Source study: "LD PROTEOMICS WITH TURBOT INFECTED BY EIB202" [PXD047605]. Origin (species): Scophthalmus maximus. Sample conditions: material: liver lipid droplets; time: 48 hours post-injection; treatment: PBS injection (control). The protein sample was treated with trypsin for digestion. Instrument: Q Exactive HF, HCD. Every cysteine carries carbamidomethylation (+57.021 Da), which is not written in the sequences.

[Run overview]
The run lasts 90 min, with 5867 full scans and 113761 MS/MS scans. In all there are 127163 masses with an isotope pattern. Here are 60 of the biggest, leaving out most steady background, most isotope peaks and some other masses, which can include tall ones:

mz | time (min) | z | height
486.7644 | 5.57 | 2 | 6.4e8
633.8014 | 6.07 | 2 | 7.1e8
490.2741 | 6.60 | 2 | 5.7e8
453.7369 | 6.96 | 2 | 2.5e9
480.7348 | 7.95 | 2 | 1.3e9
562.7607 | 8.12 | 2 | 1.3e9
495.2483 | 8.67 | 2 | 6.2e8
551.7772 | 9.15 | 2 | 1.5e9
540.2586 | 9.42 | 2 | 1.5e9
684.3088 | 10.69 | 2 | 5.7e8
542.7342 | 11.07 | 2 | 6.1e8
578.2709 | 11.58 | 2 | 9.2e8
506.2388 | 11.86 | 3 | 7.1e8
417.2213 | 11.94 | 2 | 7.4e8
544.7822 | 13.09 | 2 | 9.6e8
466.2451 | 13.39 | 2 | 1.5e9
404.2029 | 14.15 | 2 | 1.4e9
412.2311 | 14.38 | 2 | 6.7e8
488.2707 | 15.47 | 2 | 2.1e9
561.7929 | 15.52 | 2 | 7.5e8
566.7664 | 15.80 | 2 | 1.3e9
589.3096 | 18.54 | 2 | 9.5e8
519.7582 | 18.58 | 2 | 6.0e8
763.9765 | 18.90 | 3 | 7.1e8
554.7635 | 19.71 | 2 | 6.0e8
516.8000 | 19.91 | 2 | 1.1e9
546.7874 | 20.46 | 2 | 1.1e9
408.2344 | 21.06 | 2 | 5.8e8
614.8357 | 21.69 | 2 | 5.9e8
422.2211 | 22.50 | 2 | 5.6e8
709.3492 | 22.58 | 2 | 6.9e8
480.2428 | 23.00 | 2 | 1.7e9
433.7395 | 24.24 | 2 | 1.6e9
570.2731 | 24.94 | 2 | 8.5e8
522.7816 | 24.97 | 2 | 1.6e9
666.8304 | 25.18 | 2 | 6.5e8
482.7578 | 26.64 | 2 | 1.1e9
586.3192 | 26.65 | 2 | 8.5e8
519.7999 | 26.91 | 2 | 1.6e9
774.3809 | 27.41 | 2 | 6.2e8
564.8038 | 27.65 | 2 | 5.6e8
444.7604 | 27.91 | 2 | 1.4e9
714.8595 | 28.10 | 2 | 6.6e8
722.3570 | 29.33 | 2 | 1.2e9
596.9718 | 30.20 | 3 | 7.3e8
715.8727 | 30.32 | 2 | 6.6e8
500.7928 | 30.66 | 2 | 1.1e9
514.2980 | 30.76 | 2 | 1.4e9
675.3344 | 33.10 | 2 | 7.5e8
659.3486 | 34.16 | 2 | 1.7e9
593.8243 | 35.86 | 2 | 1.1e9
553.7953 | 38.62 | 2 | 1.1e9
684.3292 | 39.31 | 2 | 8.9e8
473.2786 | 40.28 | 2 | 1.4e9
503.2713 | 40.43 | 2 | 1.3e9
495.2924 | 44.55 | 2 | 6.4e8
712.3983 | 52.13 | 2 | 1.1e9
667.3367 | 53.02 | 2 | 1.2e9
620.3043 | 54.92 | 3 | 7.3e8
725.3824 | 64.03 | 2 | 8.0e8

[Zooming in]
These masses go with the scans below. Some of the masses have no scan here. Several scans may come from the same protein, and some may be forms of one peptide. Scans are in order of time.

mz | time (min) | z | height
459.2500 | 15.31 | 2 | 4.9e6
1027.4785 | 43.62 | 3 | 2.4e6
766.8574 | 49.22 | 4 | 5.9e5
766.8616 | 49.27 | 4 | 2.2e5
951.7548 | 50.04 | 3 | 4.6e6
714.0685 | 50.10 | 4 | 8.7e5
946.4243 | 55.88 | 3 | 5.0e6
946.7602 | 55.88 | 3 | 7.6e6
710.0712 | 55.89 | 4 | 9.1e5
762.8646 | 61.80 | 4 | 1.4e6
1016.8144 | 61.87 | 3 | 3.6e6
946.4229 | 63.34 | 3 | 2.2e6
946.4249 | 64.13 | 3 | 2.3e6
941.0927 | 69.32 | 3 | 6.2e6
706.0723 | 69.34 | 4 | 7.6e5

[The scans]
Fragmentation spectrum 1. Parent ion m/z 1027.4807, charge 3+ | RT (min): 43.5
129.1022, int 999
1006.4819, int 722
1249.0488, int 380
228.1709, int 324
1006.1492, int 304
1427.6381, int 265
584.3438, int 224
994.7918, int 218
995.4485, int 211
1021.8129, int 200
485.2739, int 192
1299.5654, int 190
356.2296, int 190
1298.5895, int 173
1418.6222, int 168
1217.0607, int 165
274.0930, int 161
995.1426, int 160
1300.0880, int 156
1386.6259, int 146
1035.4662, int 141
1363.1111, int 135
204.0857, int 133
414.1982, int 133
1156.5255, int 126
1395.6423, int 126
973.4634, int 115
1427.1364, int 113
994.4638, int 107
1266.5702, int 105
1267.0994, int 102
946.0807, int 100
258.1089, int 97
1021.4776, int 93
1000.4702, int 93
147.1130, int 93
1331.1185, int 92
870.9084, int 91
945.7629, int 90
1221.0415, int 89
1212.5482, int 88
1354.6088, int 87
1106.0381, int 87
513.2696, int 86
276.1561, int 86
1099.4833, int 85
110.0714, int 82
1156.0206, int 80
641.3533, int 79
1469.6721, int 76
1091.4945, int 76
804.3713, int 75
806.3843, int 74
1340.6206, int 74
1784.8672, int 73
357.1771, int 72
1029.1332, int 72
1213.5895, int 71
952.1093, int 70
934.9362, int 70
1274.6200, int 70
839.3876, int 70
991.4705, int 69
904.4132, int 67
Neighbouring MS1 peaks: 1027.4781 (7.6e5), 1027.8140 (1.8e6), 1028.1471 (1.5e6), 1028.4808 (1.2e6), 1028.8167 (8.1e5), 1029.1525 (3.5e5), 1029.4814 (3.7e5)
Hits:
#1 VKQEVGEELFDEAHEQLM(ox)NM(ox)SSLQEK: near certain, 99%
From: glutathione transferase (SMAX5B_019321, A0A2U9BWF8)
Peak identities:
147.1130 → y1
276.1561 → y2
1099.4833 → y9
1212.5482 → y10
1340.6206 → y11
1469.6721 → y12
839.3876 → y14++
1091.4945 → y18++
1156.0206 → y19++
1249.0488 → y21++
1298.5895 → y22++
1363.1111 → y23++
1427.1364 → y24++
228.1709 → b2
356.2296 → b3
485.2739 → b4
584.3438 → b5
641.3533 → b6
1274.6200 → b11
806.3843 → b14++
870.9084 → b15++
934.9362 → b16++
991.4705 → b17++
129.1022 → y1-H2O
1354.6088 → y23-NH3++
1418.6222 → y24-NH3++
1386.6259 → b12-NH3
1006.1492 → parent-CH4SO+++
1021.4776 → parent-H2O+++
1021.8129 → parent-NH3+++
357.1771 → int. QEV
414.1982 → int. QEVG
110.0714 → H immonium
1006.4819 → parent-CH4SO+++ isotope
1156.5255 → y19++ isotope
1427.6381 → y24++ isotope

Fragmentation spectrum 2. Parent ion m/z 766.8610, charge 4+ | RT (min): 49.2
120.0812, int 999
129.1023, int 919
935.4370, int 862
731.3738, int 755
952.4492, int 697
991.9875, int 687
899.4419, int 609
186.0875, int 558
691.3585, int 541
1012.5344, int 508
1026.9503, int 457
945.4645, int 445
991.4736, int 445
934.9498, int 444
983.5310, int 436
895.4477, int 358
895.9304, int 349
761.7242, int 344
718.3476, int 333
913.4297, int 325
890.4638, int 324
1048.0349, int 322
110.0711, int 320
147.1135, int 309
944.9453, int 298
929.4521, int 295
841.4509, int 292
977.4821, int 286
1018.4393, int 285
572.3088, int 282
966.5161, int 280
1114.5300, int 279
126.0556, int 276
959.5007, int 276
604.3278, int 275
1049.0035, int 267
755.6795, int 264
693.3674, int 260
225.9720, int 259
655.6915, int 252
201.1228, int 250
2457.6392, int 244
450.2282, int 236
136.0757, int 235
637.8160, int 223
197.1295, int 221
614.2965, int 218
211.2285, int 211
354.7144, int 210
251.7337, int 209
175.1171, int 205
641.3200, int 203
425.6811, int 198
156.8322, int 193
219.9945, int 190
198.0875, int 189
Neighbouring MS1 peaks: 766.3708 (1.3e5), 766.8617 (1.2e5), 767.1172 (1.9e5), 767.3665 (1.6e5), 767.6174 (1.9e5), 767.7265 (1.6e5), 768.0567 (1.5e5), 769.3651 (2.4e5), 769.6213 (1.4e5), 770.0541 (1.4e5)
Compared with scan 1, this peptide measures about 16.01 Da lighter. Shared peaks include scan 1's b16++, b17++ and y1.
Hits:
#1 VKQEVGEELFDEAHEQLMNM(ox)SSLQEK: likely, 80%
#2 VKQEVGEELFDEAHEQLM(ox)NMSSLQEK: long shot, 10%
Too few site-determining ions to place the modification firmly.
From: glutathione transferase (SMAX5B_019321, A0A2U9BWF8)
Peak identities for the leading candidate:
147.1135 → y1
604.3278 → y5
691.3585 → y6
952.4492 → y8
1026.9503 → y17++
899.4419 → b8
450.2282 → b8++
1012.5344 → b9
637.8160 → b11++
934.9498 → b16++
991.4736 → b17++
129.1023 → y1-H2O
1018.4393 → y17-NH3++
110.0711 → H immonium
120.0812 → F immonium

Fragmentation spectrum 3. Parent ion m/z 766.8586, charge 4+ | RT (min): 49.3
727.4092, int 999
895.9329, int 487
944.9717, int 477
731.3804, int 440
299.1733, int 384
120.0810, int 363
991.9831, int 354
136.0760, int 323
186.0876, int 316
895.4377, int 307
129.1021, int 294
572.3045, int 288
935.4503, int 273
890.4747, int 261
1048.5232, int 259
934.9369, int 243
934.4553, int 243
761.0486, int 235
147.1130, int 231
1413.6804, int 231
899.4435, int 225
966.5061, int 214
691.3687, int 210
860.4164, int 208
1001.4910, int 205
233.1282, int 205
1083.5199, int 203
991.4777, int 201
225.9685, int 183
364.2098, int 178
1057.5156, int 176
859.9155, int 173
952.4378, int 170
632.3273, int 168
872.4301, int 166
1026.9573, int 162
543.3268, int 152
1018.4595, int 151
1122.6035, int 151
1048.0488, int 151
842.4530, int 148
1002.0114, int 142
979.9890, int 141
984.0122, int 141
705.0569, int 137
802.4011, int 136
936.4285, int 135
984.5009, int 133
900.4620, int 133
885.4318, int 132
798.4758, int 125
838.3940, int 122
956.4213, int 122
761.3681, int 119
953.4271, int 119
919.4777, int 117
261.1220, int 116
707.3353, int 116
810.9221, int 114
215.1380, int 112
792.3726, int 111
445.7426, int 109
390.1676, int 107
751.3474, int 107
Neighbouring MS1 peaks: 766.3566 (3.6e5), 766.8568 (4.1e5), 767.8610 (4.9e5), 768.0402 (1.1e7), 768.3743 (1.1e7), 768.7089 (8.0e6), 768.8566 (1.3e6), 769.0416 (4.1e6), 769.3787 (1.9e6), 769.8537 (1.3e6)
Against scan 1, this peptide measures about 16.01 Da lighter. The peaks in common include that scan's b16++, b17++ and y1.
Hits:
#1 VKQEVGEELFDEAHEQLMNM(ox)SSLQEK: very likely, 90%
From: glutathione transferase (SMAX5B_019321, A0A2U9BWF8)
Peak identities:
147.1130 → y1
691.3687 → y6
838.3940 → y7
952.4378 → y8
953.4271 → y16++
1026.9573 → y17++
899.4435 → b8
934.9369 → b16++
991.4777 → b17++
129.1021 → y1-H2O
1018.4595 → y17-NH3++
120.0810 → F immonium
991.9831 → b17++ isotope

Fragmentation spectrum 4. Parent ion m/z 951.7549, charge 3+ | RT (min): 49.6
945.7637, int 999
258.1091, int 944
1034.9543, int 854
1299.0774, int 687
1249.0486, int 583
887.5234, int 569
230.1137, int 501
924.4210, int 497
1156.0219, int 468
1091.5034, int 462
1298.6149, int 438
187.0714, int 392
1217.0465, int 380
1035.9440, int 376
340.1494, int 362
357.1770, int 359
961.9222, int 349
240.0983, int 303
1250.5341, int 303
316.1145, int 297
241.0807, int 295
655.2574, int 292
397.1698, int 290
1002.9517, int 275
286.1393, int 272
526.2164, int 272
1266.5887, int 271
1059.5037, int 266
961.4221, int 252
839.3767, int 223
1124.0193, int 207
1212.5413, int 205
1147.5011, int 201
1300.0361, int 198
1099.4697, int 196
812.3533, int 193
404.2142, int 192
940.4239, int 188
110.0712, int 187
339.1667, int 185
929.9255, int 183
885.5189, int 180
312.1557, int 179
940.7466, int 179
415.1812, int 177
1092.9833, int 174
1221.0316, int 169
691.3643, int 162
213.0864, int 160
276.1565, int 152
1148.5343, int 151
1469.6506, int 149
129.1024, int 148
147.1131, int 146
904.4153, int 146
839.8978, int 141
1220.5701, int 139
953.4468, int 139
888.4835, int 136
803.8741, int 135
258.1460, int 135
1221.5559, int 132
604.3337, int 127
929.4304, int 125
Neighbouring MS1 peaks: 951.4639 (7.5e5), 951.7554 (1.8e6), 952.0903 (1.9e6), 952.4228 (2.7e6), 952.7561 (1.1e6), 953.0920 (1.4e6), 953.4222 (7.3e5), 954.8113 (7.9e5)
Against scan 1, this peptide measures about 227.18 Da lighter. The peaks in common include scan 1's y2, y9, y10, y12, y14++, y18++, y19++ and y21++.
Hits:
#1 QEVGEELFDEAHEQLM(ox)NM(ox)SSLQEK: near certain, 99%
From: glutathione transferase (SMAX5B_019321, A0A2U9BWF8)
Peak identities:
147.1131 → y1
276.1565 → y2
404.2142 → y3
604.3337 → y5
691.3643 → y6
1099.4697 → y9
1212.5413 → y10
1469.6506 → y12
803.8741 → y13++
839.3767 → y14++
961.4221 → y16++
1034.9543 → y17++
1091.5034 → y18++
1156.0219 → y19++
1249.0486 → y21++
258.1091 → b2
357.1770 → b3
129.1024 → y1-H2O
258.1460 → y2-H2O
1002.9517 → y17-CH4SO++
1059.5037 → y18-CH4SO++
1124.0193 → y19-CH4SO++
1147.5011 → y19-NH3++
1217.0465 → y21-CH4SO++
240.0983 → b2-H2O
241.0807 → b2-NH3
339.1667 → b3-H2O
340.1494 → b3-NH3
397.1698 → b4-NH3
526.2164 → b5-NH3
655.2574 → b6-NH3
812.3533 → b14-H2O++
230.1137 → a2
945.7637 → parent-H2O+++
187.0714 → int. GE
286.1393 → int. EVG
316.1145 → int. GEE
415.1812 → int. EVGE
110.0712 → H immonium
961.9222 → y16++ isotope

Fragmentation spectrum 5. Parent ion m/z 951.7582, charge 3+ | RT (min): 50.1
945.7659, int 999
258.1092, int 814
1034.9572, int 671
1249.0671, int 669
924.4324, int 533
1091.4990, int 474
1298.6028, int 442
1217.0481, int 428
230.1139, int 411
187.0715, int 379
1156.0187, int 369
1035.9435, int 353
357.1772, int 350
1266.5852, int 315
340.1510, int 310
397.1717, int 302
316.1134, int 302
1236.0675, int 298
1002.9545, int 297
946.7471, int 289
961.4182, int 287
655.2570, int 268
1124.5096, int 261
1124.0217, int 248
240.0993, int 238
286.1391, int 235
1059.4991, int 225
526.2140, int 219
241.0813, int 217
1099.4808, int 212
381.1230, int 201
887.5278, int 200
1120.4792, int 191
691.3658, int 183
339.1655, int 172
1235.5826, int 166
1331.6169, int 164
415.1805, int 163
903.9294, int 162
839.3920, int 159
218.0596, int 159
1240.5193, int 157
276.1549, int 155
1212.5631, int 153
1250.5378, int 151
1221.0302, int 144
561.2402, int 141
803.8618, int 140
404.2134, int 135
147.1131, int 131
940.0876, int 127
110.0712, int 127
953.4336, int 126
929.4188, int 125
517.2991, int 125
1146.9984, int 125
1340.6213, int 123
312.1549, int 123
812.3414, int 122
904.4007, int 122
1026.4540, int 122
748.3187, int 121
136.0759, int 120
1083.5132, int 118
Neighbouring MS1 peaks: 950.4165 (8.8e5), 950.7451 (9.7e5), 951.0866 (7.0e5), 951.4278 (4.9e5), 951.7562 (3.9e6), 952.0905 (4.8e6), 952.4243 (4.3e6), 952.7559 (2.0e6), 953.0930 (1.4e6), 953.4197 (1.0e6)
The same precursor as scan 4. The peaks in common include scan 4's y10, y13++, y14++, y16++, y17++, y18++, y19++ and y21++.
Hits:
#1 QEVGEELFDEAHEQLM(ox)NM(ox)SSLQEK: near certain, 99%
From: glutathione transferase (SMAX5B_019321, A0A2U9BWF8)
Peak identities:
147.1131 → y1
276.1549 → y2
404.2134 → y3
517.2991 → y4
691.3658 → y6
1099.4808 → y9
1212.5631 → y10
1340.6213 → y11
803.8618 → y13++
839.3920 → y14++
961.4182 → y16++
1034.9572 → y17++
1091.4990 → y18++
1156.0187 → y19++
1249.0671 → y21++
1298.6028 → y22++
258.1092 → b2
357.1772 → b3
929.4188 → y16-CH4SO++
1002.9545 → y17-CH4SO++
1026.4540 → y17-NH3++
1059.4991 → y18-CH4SO++
1124.0217 → y19-CH4SO++
1146.9984 → y19-H2O++
1217.0481 → y21-CH4SO++
1240.5193 → y21-NH3++
1266.5852 → y22-CH4SO++
240.0993 → b2-H2O
241.0813 → b2-NH3
339.1655 → b3-H2O
340.1510 → b3-NH3
397.1717 → b4-NH3
526.2140 → b5-NH3
655.2570 → b6-NH3
748.3187 → b13-H2O++
812.3414 → b14-H2O++
230.1139 → a2
945.7659 → parent-H2O+++
187.0715 → int. GE
286.1391 → int. EVG
316.1134 → int. GEE
415.1805 → int. EVGE
110.0712 → H immonium

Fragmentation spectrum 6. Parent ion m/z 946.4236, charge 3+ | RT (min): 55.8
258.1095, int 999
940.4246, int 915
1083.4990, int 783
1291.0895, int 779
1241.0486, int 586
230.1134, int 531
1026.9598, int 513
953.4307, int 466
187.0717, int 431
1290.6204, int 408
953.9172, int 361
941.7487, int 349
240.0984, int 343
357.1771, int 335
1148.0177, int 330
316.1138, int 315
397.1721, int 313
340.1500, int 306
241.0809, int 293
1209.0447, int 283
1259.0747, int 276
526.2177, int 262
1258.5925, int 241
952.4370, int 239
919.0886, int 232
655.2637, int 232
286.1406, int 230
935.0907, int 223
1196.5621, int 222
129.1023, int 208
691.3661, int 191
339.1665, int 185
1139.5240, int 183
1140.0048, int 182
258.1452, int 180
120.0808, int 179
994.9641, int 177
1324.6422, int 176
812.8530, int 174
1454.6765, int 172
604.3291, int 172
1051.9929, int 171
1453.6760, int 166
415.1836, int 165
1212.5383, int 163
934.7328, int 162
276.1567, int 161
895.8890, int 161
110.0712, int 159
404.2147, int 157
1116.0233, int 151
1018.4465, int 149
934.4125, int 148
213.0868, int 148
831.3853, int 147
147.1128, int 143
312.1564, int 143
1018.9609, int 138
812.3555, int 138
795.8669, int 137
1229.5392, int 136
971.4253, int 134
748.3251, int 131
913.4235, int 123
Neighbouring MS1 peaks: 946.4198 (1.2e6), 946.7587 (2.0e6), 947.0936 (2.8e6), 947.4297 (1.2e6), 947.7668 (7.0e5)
Relative to scan 4, this peptide measures about 15.99 Da lighter. The peaks in common include that scan's b2, b3, y1, y2, y3, y5 and y6. Moved by the same mass, divided by the ion's charge: scan 4's y9 to 1083.4990, y10 to 1196.5621, y12 to 1453.6760, y13++ to 795.8669, y14++ to 831.3853.
Hits:
#1 QEVGEELFDEAHEQLMNM(ox)SSLQEK: very likely, 95%
From: glutathione transferase (SMAX5B_019321, A0A2U9BWF8)
Peak identities:
147.1128 → y1
276.1567 → y2
404.2147 → y3
604.3291 → y5
691.3661 → y6
952.4370 → y8
1083.4990 → y9
1196.5621 → y10
1324.6422 → y11
1453.6760 → y12
795.8669 → y13++
831.3853 → y14++
895.8890 → y15++
953.4307 → y16++
1026.9598 → y17++
1148.0177 → y19++
1212.5383 → y20++
1241.0486 → y21++
258.1095 → b2
357.1771 → b3
129.1023 → y1-H2O
258.1452 → y2-H2O
934.4125 → y8-H2O
1018.4465 → y17-NH3++
1116.0233 → y19-CH4SO++
1139.5240 → y19-NH3++
1209.0447 → y21-CH4SO++
240.0984 → b2-H2O
241.0809 → b2-NH3
339.1665 → b3-H2O
340.1500 → b3-NH3
397.1721 → b4-NH3
526.2177 → b5-NH3
655.2637 → b6-NH3
1229.5392 → b11-H2O
748.3251 → b13-H2O++
812.3555 → b14-H2O++
812.8530 → b14-NH3++
230.1134 → a2
940.4246 → parent-H2O+++
187.0717 → int. GE
286.1406 → int. EVG
316.1138 → int. GEE
415.1836 → int. EVGE
110.0712 → H immonium
120.0808 → F immonium
1454.6765 → y12 isotope

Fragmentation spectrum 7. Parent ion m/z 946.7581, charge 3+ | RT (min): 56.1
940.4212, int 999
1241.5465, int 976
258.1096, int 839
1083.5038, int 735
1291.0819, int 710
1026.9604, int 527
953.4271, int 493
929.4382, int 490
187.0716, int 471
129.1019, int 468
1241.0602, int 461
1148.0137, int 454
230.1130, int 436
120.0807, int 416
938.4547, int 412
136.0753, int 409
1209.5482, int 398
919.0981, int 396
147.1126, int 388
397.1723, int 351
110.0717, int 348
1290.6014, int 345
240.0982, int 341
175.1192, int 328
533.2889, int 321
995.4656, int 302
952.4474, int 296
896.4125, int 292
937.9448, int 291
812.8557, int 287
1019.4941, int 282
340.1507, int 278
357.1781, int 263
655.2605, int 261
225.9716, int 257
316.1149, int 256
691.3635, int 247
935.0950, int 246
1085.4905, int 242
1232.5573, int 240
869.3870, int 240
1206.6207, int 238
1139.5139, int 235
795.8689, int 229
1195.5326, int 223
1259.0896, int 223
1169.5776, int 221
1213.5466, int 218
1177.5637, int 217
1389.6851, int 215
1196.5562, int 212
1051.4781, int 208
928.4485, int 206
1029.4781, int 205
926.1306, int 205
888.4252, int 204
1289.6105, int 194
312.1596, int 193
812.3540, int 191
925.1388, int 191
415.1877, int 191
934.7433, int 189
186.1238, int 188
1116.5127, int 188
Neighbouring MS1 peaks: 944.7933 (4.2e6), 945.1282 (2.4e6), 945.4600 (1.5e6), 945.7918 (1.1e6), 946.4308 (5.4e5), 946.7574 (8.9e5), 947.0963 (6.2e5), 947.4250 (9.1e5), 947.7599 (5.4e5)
Hits:
#1 QEVGEELFDEAHEQLMNM(ox)SSLQEK with an M+1 precursor: very likely, 85%
From: glutathione transferase (SMAX5B_019321, A0A2U9BWF8)
Peak identities:
147.1126 → y1
691.3635 → y6
952.4474 → y8
1196.5562 → y10
795.8689 → y13++
953.4271 → y16++
1026.9604 → y17++
1083.5038 → y18++
1148.0137 → y19++
1241.0602 → y21++
1290.6014 → y22++
258.1096 → b2
357.1781 → b3
129.1019 → y1-H2O
1019.4941 → y9-CH4SO
1139.5139 → y19-NH3++
1232.5573 → y21-NH3++
240.0982 → b2-H2O
340.1507 → b3-NH3
397.1723 → b4-NH3
655.2605 → b6-NH3
812.3540 → b14-H2O++
812.8557 → b14-NH3++
869.3870 → b15-NH3++
230.1130 → a2
940.4212 → parent-H2O+++
187.0716 → int. GE
316.1149 → int. GEE
110.0717 → H immonium
120.0807 → F immonium

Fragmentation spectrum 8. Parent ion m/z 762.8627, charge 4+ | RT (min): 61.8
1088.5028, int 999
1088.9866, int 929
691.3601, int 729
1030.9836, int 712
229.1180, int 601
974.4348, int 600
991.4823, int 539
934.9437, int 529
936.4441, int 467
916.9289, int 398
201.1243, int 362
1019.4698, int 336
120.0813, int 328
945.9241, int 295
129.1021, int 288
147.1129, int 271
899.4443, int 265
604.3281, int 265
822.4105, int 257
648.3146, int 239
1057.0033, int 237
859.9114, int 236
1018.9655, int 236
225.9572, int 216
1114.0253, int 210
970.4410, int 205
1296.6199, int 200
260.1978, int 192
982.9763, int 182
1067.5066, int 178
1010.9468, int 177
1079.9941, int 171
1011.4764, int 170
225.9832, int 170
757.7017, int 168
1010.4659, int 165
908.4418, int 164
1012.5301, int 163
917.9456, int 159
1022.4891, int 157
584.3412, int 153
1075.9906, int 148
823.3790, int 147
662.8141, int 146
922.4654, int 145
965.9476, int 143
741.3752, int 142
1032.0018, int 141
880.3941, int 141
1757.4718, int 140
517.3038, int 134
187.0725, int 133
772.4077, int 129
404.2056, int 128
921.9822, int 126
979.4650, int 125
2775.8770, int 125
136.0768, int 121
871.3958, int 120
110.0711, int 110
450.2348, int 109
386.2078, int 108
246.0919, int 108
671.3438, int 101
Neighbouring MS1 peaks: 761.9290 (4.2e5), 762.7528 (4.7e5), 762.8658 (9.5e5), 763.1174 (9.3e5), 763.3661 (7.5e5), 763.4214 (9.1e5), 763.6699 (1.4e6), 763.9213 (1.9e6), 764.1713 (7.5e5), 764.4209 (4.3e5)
Compared with scan 3, the neutral mass is about 15.98 Da lighter. Recurring here: scan 3's b8, b16++, b17++, y1 and y6. Moved by the same mass, divided by the ion's charge: that scan's y7 to 822.4105, y8 to 936.4441, y17++ to 1018.9655.
Hits:
#1 VKQEVGEELFDEAHEQLMNMSSLQEK: very likely, 90%
From: glutathione transferase (SMAX5B_019321, A0A2U9BWF8)
Peak identities:
147.1129 → y1
517.3038 → y4
604.3281 → y5
691.3601 → y6
822.4105 → y7
936.4441 → y8
1067.5066 → y9
823.3790 → y14++
1018.9655 → y17++
584.3412 → b5
899.4443 → b8
450.2348 → b8++
1012.5301 → b9
934.9437 → b16++
991.4823 → b17++
1057.0033 → b18++
1114.0253 → b19++
129.1021 → y1-H2O
386.2078 → y3-H2O
982.9763 → b17-NH3++
110.0711 → H immonium
120.0813 → F immonium
1019.4698 → y17++ isotope

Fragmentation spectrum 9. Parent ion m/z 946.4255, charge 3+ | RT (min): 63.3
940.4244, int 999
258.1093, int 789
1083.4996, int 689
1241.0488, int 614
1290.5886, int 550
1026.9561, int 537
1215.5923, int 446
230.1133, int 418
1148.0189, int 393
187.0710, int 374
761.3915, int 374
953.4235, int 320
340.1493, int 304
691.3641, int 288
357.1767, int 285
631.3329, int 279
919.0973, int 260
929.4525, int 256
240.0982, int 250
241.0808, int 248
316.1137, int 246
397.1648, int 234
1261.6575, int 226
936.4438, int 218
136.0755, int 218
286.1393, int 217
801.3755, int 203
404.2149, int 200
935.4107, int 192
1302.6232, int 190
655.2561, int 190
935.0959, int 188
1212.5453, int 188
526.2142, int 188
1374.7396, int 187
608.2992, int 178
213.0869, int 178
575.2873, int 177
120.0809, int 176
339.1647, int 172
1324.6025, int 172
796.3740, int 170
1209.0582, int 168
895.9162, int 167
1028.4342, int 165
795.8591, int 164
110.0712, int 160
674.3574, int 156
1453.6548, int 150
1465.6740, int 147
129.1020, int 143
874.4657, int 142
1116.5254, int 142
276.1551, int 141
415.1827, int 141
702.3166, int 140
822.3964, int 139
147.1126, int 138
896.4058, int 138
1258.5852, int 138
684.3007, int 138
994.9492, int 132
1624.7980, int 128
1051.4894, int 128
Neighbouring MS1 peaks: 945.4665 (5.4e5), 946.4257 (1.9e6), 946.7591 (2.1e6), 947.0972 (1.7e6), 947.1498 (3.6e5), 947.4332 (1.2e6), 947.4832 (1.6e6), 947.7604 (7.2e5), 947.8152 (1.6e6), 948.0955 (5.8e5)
Same precursor as scan 6, but 8 min later. A modification may sit on another residue here, which would move the fragments between the two sites. Recurring here: scan 6's y9, y12, y13++, y16++, y17++, y19++, y20++ and y21++.
Hits:
#1 QEVGEELFDEAHEQLM(ox)NMSSLQEK: near certain, 98%
From: glutathione transferase (SMAX5B_019321, A0A2U9BWF8)
Peak identities:
147.1126 → y1
276.1551 → y2
404.2149 → y3
691.3641 → y6
822.3964 → y7
936.4438 → y8
1083.4996 → y9
1324.6025 → y11
1453.6548 → y12
795.8591 → y13++
895.9162 → y15++
953.4235 → y16++
1026.9561 → y17++
1148.0189 → y19++
1212.5453 → y20++
1241.0488 → y21++
1290.5886 → y22++
258.1093 → b2
357.1767 → b3
129.1020 → y1-H2O
1209.0582 → y21-CH4SO++
1258.5852 → y22-CH4SO++
240.0982 → b2-H2O
241.0808 → b2-NH3
339.1647 → b3-H2O
340.1493 → b3-NH3
397.1648 → b4-NH3
526.2142 → b5-NH3
655.2561 → b6-NH3
684.3007 → b12-NH3++
230.1133 → a2
940.4244 → parent-H2O+++
187.0710 → int. GE
286.1393 → int. EVG
316.1137 → int. GEE
415.1827 → int. EVGE
110.0712 → H immonium
120.0809 → F immonium

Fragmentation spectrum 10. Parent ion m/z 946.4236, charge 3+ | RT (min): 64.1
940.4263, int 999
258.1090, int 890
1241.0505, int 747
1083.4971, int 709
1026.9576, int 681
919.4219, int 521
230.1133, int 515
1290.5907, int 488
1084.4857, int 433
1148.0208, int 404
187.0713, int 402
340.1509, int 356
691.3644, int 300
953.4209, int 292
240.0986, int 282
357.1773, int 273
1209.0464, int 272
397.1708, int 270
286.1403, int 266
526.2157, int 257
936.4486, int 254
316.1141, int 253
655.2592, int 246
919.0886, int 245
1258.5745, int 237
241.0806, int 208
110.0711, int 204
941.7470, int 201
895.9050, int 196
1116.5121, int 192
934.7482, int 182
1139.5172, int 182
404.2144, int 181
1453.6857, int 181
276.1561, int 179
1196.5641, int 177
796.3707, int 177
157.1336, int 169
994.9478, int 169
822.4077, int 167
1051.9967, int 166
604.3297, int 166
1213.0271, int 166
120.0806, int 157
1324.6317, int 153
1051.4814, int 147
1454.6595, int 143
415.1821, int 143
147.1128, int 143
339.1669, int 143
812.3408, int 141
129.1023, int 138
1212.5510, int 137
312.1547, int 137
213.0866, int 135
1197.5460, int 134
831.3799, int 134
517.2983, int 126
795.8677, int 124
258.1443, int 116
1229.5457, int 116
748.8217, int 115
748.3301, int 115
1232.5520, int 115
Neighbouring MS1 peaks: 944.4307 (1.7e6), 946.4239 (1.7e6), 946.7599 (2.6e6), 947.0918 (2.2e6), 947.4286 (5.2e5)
The same precursor as scan 6, but 8 min later. A modification may sit on another residue here, which would move the fragments between the two sites. The peaks in common include scan 6's y13++, y14++, y15++, y16++, y17++, y19++, y20++ and y21++.
Hits:
#1 QEVGEELFDEAHEQLM(ox)NMSSLQEK: near certain, 99%
From: glutathione transferase (SMAX5B_019321, A0A2U9BWF8)
Peak identities:
147.1128 → y1
276.1561 → y2
404.2144 → y3
517.2983 → y4
604.3297 → y5
691.3644 → y6
822.4077 → y7
936.4486 → y8
1196.5641 → y10
1324.6317 → y11
795.8677 → y13++
831.3799 → y14++
895.9050 → y15++
953.4209 → y16++
1026.9576 → y17++
1148.0208 → y19++
1212.5510 → y20++
1241.0505 → y21++
1290.5907 → y22++
258.1090 → b2
357.1773 → b3
129.1023 → y1-H2O
258.1443 → y2-H2O
919.4219 → y8-NH3
1139.5172 → y19-NH3++
1209.0464 → y21-CH4SO++
1232.5520 → y21-NH3++
240.0986 → b2-H2O
241.0806 → b2-NH3
339.1669 → b3-H2O
340.1509 → b3-NH3
397.1708 → b4-NH3
526.2157 → b5-NH3
655.2592 → b6-NH3
1229.5457 → b11-H2O
748.3301 → b13-H2O++
748.8217 → b13-NH3++
230.1133 → a2
940.4263 → parent-H2O+++
187.0713 → int. GE
286.1403 → int. EVG
316.1141 → int. GEE
415.1821 → int. EVGE
110.0711 → H immonium
120.0806 → F immonium
796.3707 → y13++ isotope

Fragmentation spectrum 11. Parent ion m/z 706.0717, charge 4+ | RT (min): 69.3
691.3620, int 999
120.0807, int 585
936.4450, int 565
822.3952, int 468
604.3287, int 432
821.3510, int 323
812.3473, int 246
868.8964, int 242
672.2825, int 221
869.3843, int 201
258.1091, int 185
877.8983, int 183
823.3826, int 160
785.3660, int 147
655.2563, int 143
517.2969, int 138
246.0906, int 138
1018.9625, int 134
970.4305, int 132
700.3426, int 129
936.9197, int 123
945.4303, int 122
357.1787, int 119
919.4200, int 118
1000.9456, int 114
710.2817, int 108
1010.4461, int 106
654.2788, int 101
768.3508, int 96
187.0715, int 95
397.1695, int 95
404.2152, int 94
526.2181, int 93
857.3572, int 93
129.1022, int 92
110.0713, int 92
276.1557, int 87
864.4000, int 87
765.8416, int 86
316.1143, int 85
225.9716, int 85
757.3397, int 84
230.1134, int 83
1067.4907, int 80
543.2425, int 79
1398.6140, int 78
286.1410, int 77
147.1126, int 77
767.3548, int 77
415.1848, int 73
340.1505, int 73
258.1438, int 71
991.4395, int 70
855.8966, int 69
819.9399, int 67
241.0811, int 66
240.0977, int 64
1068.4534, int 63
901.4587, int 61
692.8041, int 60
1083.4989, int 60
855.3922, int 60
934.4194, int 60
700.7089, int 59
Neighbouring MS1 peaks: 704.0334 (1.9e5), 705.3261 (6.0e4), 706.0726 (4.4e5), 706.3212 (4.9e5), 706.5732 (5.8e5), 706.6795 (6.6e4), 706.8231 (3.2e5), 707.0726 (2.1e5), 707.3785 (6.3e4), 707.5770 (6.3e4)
Relative to scan 6, this peptide measures about 15.99 Da lighter. Recurring here: that scan's b2, b3, y1, y2, y3, y5 and y6. Shifted by that mass, divided by the ion's charge: scan 6's y8 to 936.4450, y9 to 1067.4907, y14++ to 823.3826, y16++ to 945.4303, y17++ to 1018.9625.
Hits:
#1 QEVGEELFDEAHEQLMNMSSLQEK: near certain, 99%
From: glutathione transferase (SMAX5B_019321, A0A2U9BWF8)
Peak identities:
147.1126 → y1
276.1557 → y2
404.2152 → y3
517.2969 → y4
604.3287 → y5
691.3620 → y6
822.3952 → y7
936.4450 → y8
1067.4907 → y9
823.3826 → y14++
945.4303 → y16++
1018.9625 → y17++
855.3922 → y22+++
258.1091 → b2
357.1787 → b3
543.2425 → b5
672.2825 → b6
785.3660 → b7
692.8041 → b12++
821.3510 → b14++
877.8983 → b15++
129.1022 → y1-H2O
258.1438 → y2-H2O
919.4200 → y8-NH3
936.9197 → y16-NH3++
1010.4461 → y17-NH3++
240.0977 → b2-H2O
241.0811 → b2-NH3
340.1505 → b3-NH3
397.1695 → b4-NH3
526.2181 → b5-NH3
654.2788 → b6-H2O
655.2563 → b6-NH3
767.3548 → b7-H2O
768.3508 → b7-NH3
812.3473 → b14-H2O++
868.8964 → b15-H2O++
869.3843 → b15-NH3++
934.4194 → b16-H2O++
991.4395 → b17-H2O++
230.1134 → a2
187.0715 → int. GE
246.0906 → int. MN
286.1410 → int. EVG
316.1143 → int. GEE
415.1848 → int. EVGE
110.0713 → H immonium
120.0807 → F immonium

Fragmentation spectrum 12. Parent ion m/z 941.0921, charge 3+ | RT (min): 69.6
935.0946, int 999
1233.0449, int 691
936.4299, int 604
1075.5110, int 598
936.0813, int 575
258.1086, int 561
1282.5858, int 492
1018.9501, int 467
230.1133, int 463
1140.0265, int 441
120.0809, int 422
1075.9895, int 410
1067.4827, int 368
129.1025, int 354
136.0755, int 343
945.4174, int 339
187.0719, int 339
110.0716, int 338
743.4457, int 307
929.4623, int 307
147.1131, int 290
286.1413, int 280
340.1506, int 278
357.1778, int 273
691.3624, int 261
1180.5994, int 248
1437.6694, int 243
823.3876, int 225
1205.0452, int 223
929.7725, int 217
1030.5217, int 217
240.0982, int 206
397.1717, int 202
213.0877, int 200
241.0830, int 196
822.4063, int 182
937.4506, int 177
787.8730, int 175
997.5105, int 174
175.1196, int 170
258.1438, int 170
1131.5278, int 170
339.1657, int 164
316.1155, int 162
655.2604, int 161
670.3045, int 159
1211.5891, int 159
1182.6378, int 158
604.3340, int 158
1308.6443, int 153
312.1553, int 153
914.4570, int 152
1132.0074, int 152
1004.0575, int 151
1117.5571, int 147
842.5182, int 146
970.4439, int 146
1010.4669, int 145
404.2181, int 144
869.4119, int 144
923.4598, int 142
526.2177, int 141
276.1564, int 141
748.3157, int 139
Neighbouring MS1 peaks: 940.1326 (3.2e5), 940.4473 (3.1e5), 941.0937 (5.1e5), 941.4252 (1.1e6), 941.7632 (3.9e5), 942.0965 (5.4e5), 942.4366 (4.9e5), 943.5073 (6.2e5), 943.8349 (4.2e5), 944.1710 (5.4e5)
Same neutral mass as scan 11, at another charge and at about the same time. The peaks in common include that scan's y5, y6, y7, y8, y9, y14++, y16++ and y17++.
Hits:
#1 QEVGEELFDEAHEQLMNMSSLQEK: near certain, 99%
From: glutathione transferase (SMAX5B_019321, A0A2U9BWF8)
Peak identities:
147.1131 → y1
276.1564 → y2
404.2181 → y3
604.3340 → y5
691.3624 → y6
822.4063 → y7
936.4299 → y8
1067.4827 → y9
1308.6443 → y11
1437.6694 → y12
787.8730 → y13++
823.3876 → y14++
945.4174 → y16++
1018.9501 → y17++
1075.5110 → y18++
1140.0265 → y19++
1233.0449 → y21++
1282.5858 → y22++
258.1086 → b2
357.1778 → b3
129.1025 → y1-H2O
258.1438 → y2-H2O
1131.5278 → y19-NH3++
240.0982 → b2-H2O
241.0830 → b2-NH3
339.1657 → b3-H2O
340.1506 → b3-NH3
397.1717 → b4-NH3
526.2177 → b5-NH3
655.2604 → b6-NH3
748.3157 → b13-H2O++
230.1133 → a2
935.0946 → parent-H2O+++
187.0719 → int. GE
286.1413 → int. EVG
316.1155 → int. GEE
110.0716 → H immonium
120.0809 → F immonium

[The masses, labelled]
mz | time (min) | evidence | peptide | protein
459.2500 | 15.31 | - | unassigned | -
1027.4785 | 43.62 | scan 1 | VKQEVGEELFDEAHEQLM(ox)NM(ox)SSLQEK | glutathione transferase (A0A2U9BWF8)
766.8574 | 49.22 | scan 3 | VKQEVGEELFDEAHEQLMNM(ox)SSLQEK | glutathione transferase (A0A2U9BWF8)
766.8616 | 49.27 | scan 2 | VKQEVGEELFDEAHEQLMNM(ox)SSLQEK (site uncertain) | glutathione transferase (A0A2U9BWF8)
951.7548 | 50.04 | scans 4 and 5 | QEVGEELFDEAHEQLM(ox)NM(ox)SSLQEK | glutathione transferase (A0A2U9BWF8)
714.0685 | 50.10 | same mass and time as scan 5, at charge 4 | QEVGEELFDEAHEQLM(ox)NM(ox)SSLQEK | glutathione transferase (A0A2U9BWF8)
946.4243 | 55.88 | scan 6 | QEVGEELFDEAHEQLMNM(ox)SSLQEK | glutathione transferase (A0A2U9BWF8)
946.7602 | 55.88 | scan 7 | QEVGEELFDEAHEQLMNM(ox)SSLQEK with an M+1 precursor | glutathione transferase (A0A2U9BWF8)
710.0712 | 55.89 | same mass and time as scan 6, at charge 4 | QEVGEELFDEAHEQLMNM(ox)SSLQEK | glutathione transferase (A0A2U9BWF8)
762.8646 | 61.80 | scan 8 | VKQEVGEELFDEAHEQLMNMSSLQEK | glutathione transferase (A0A2U9BWF8)
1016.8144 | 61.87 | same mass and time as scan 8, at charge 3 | VKQEVGEELFDEAHEQLMNMSSLQEK | glutathione transferase (A0A2U9BWF8)
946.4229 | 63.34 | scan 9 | QEVGEELFDEAHEQLM(ox)NMSSLQEK | glutathione transferase (A0A2U9BWF8)
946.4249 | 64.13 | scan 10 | QEVGEELFDEAHEQLM(ox)NMSSLQEK | glutathione transferase (A0A2U9BWF8)
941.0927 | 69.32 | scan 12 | QEVGEELFDEAHEQLMNMSSLQEK | glutathione transferase (A0A2U9BWF8)
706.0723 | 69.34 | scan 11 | QEVGEELFDEAHEQLMNMSSLQEK | glutathione transferase (A0A2U9BWF8)

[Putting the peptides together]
- Scans 1, 2, 3, 4, 5, 6, 7, 8, 9, 10, 11 and 12: 2 peptides of glutathione transferase (SMAX5B_019321, A0A2U9BWF8). These scans cover residues 423-448 of its 467 residues.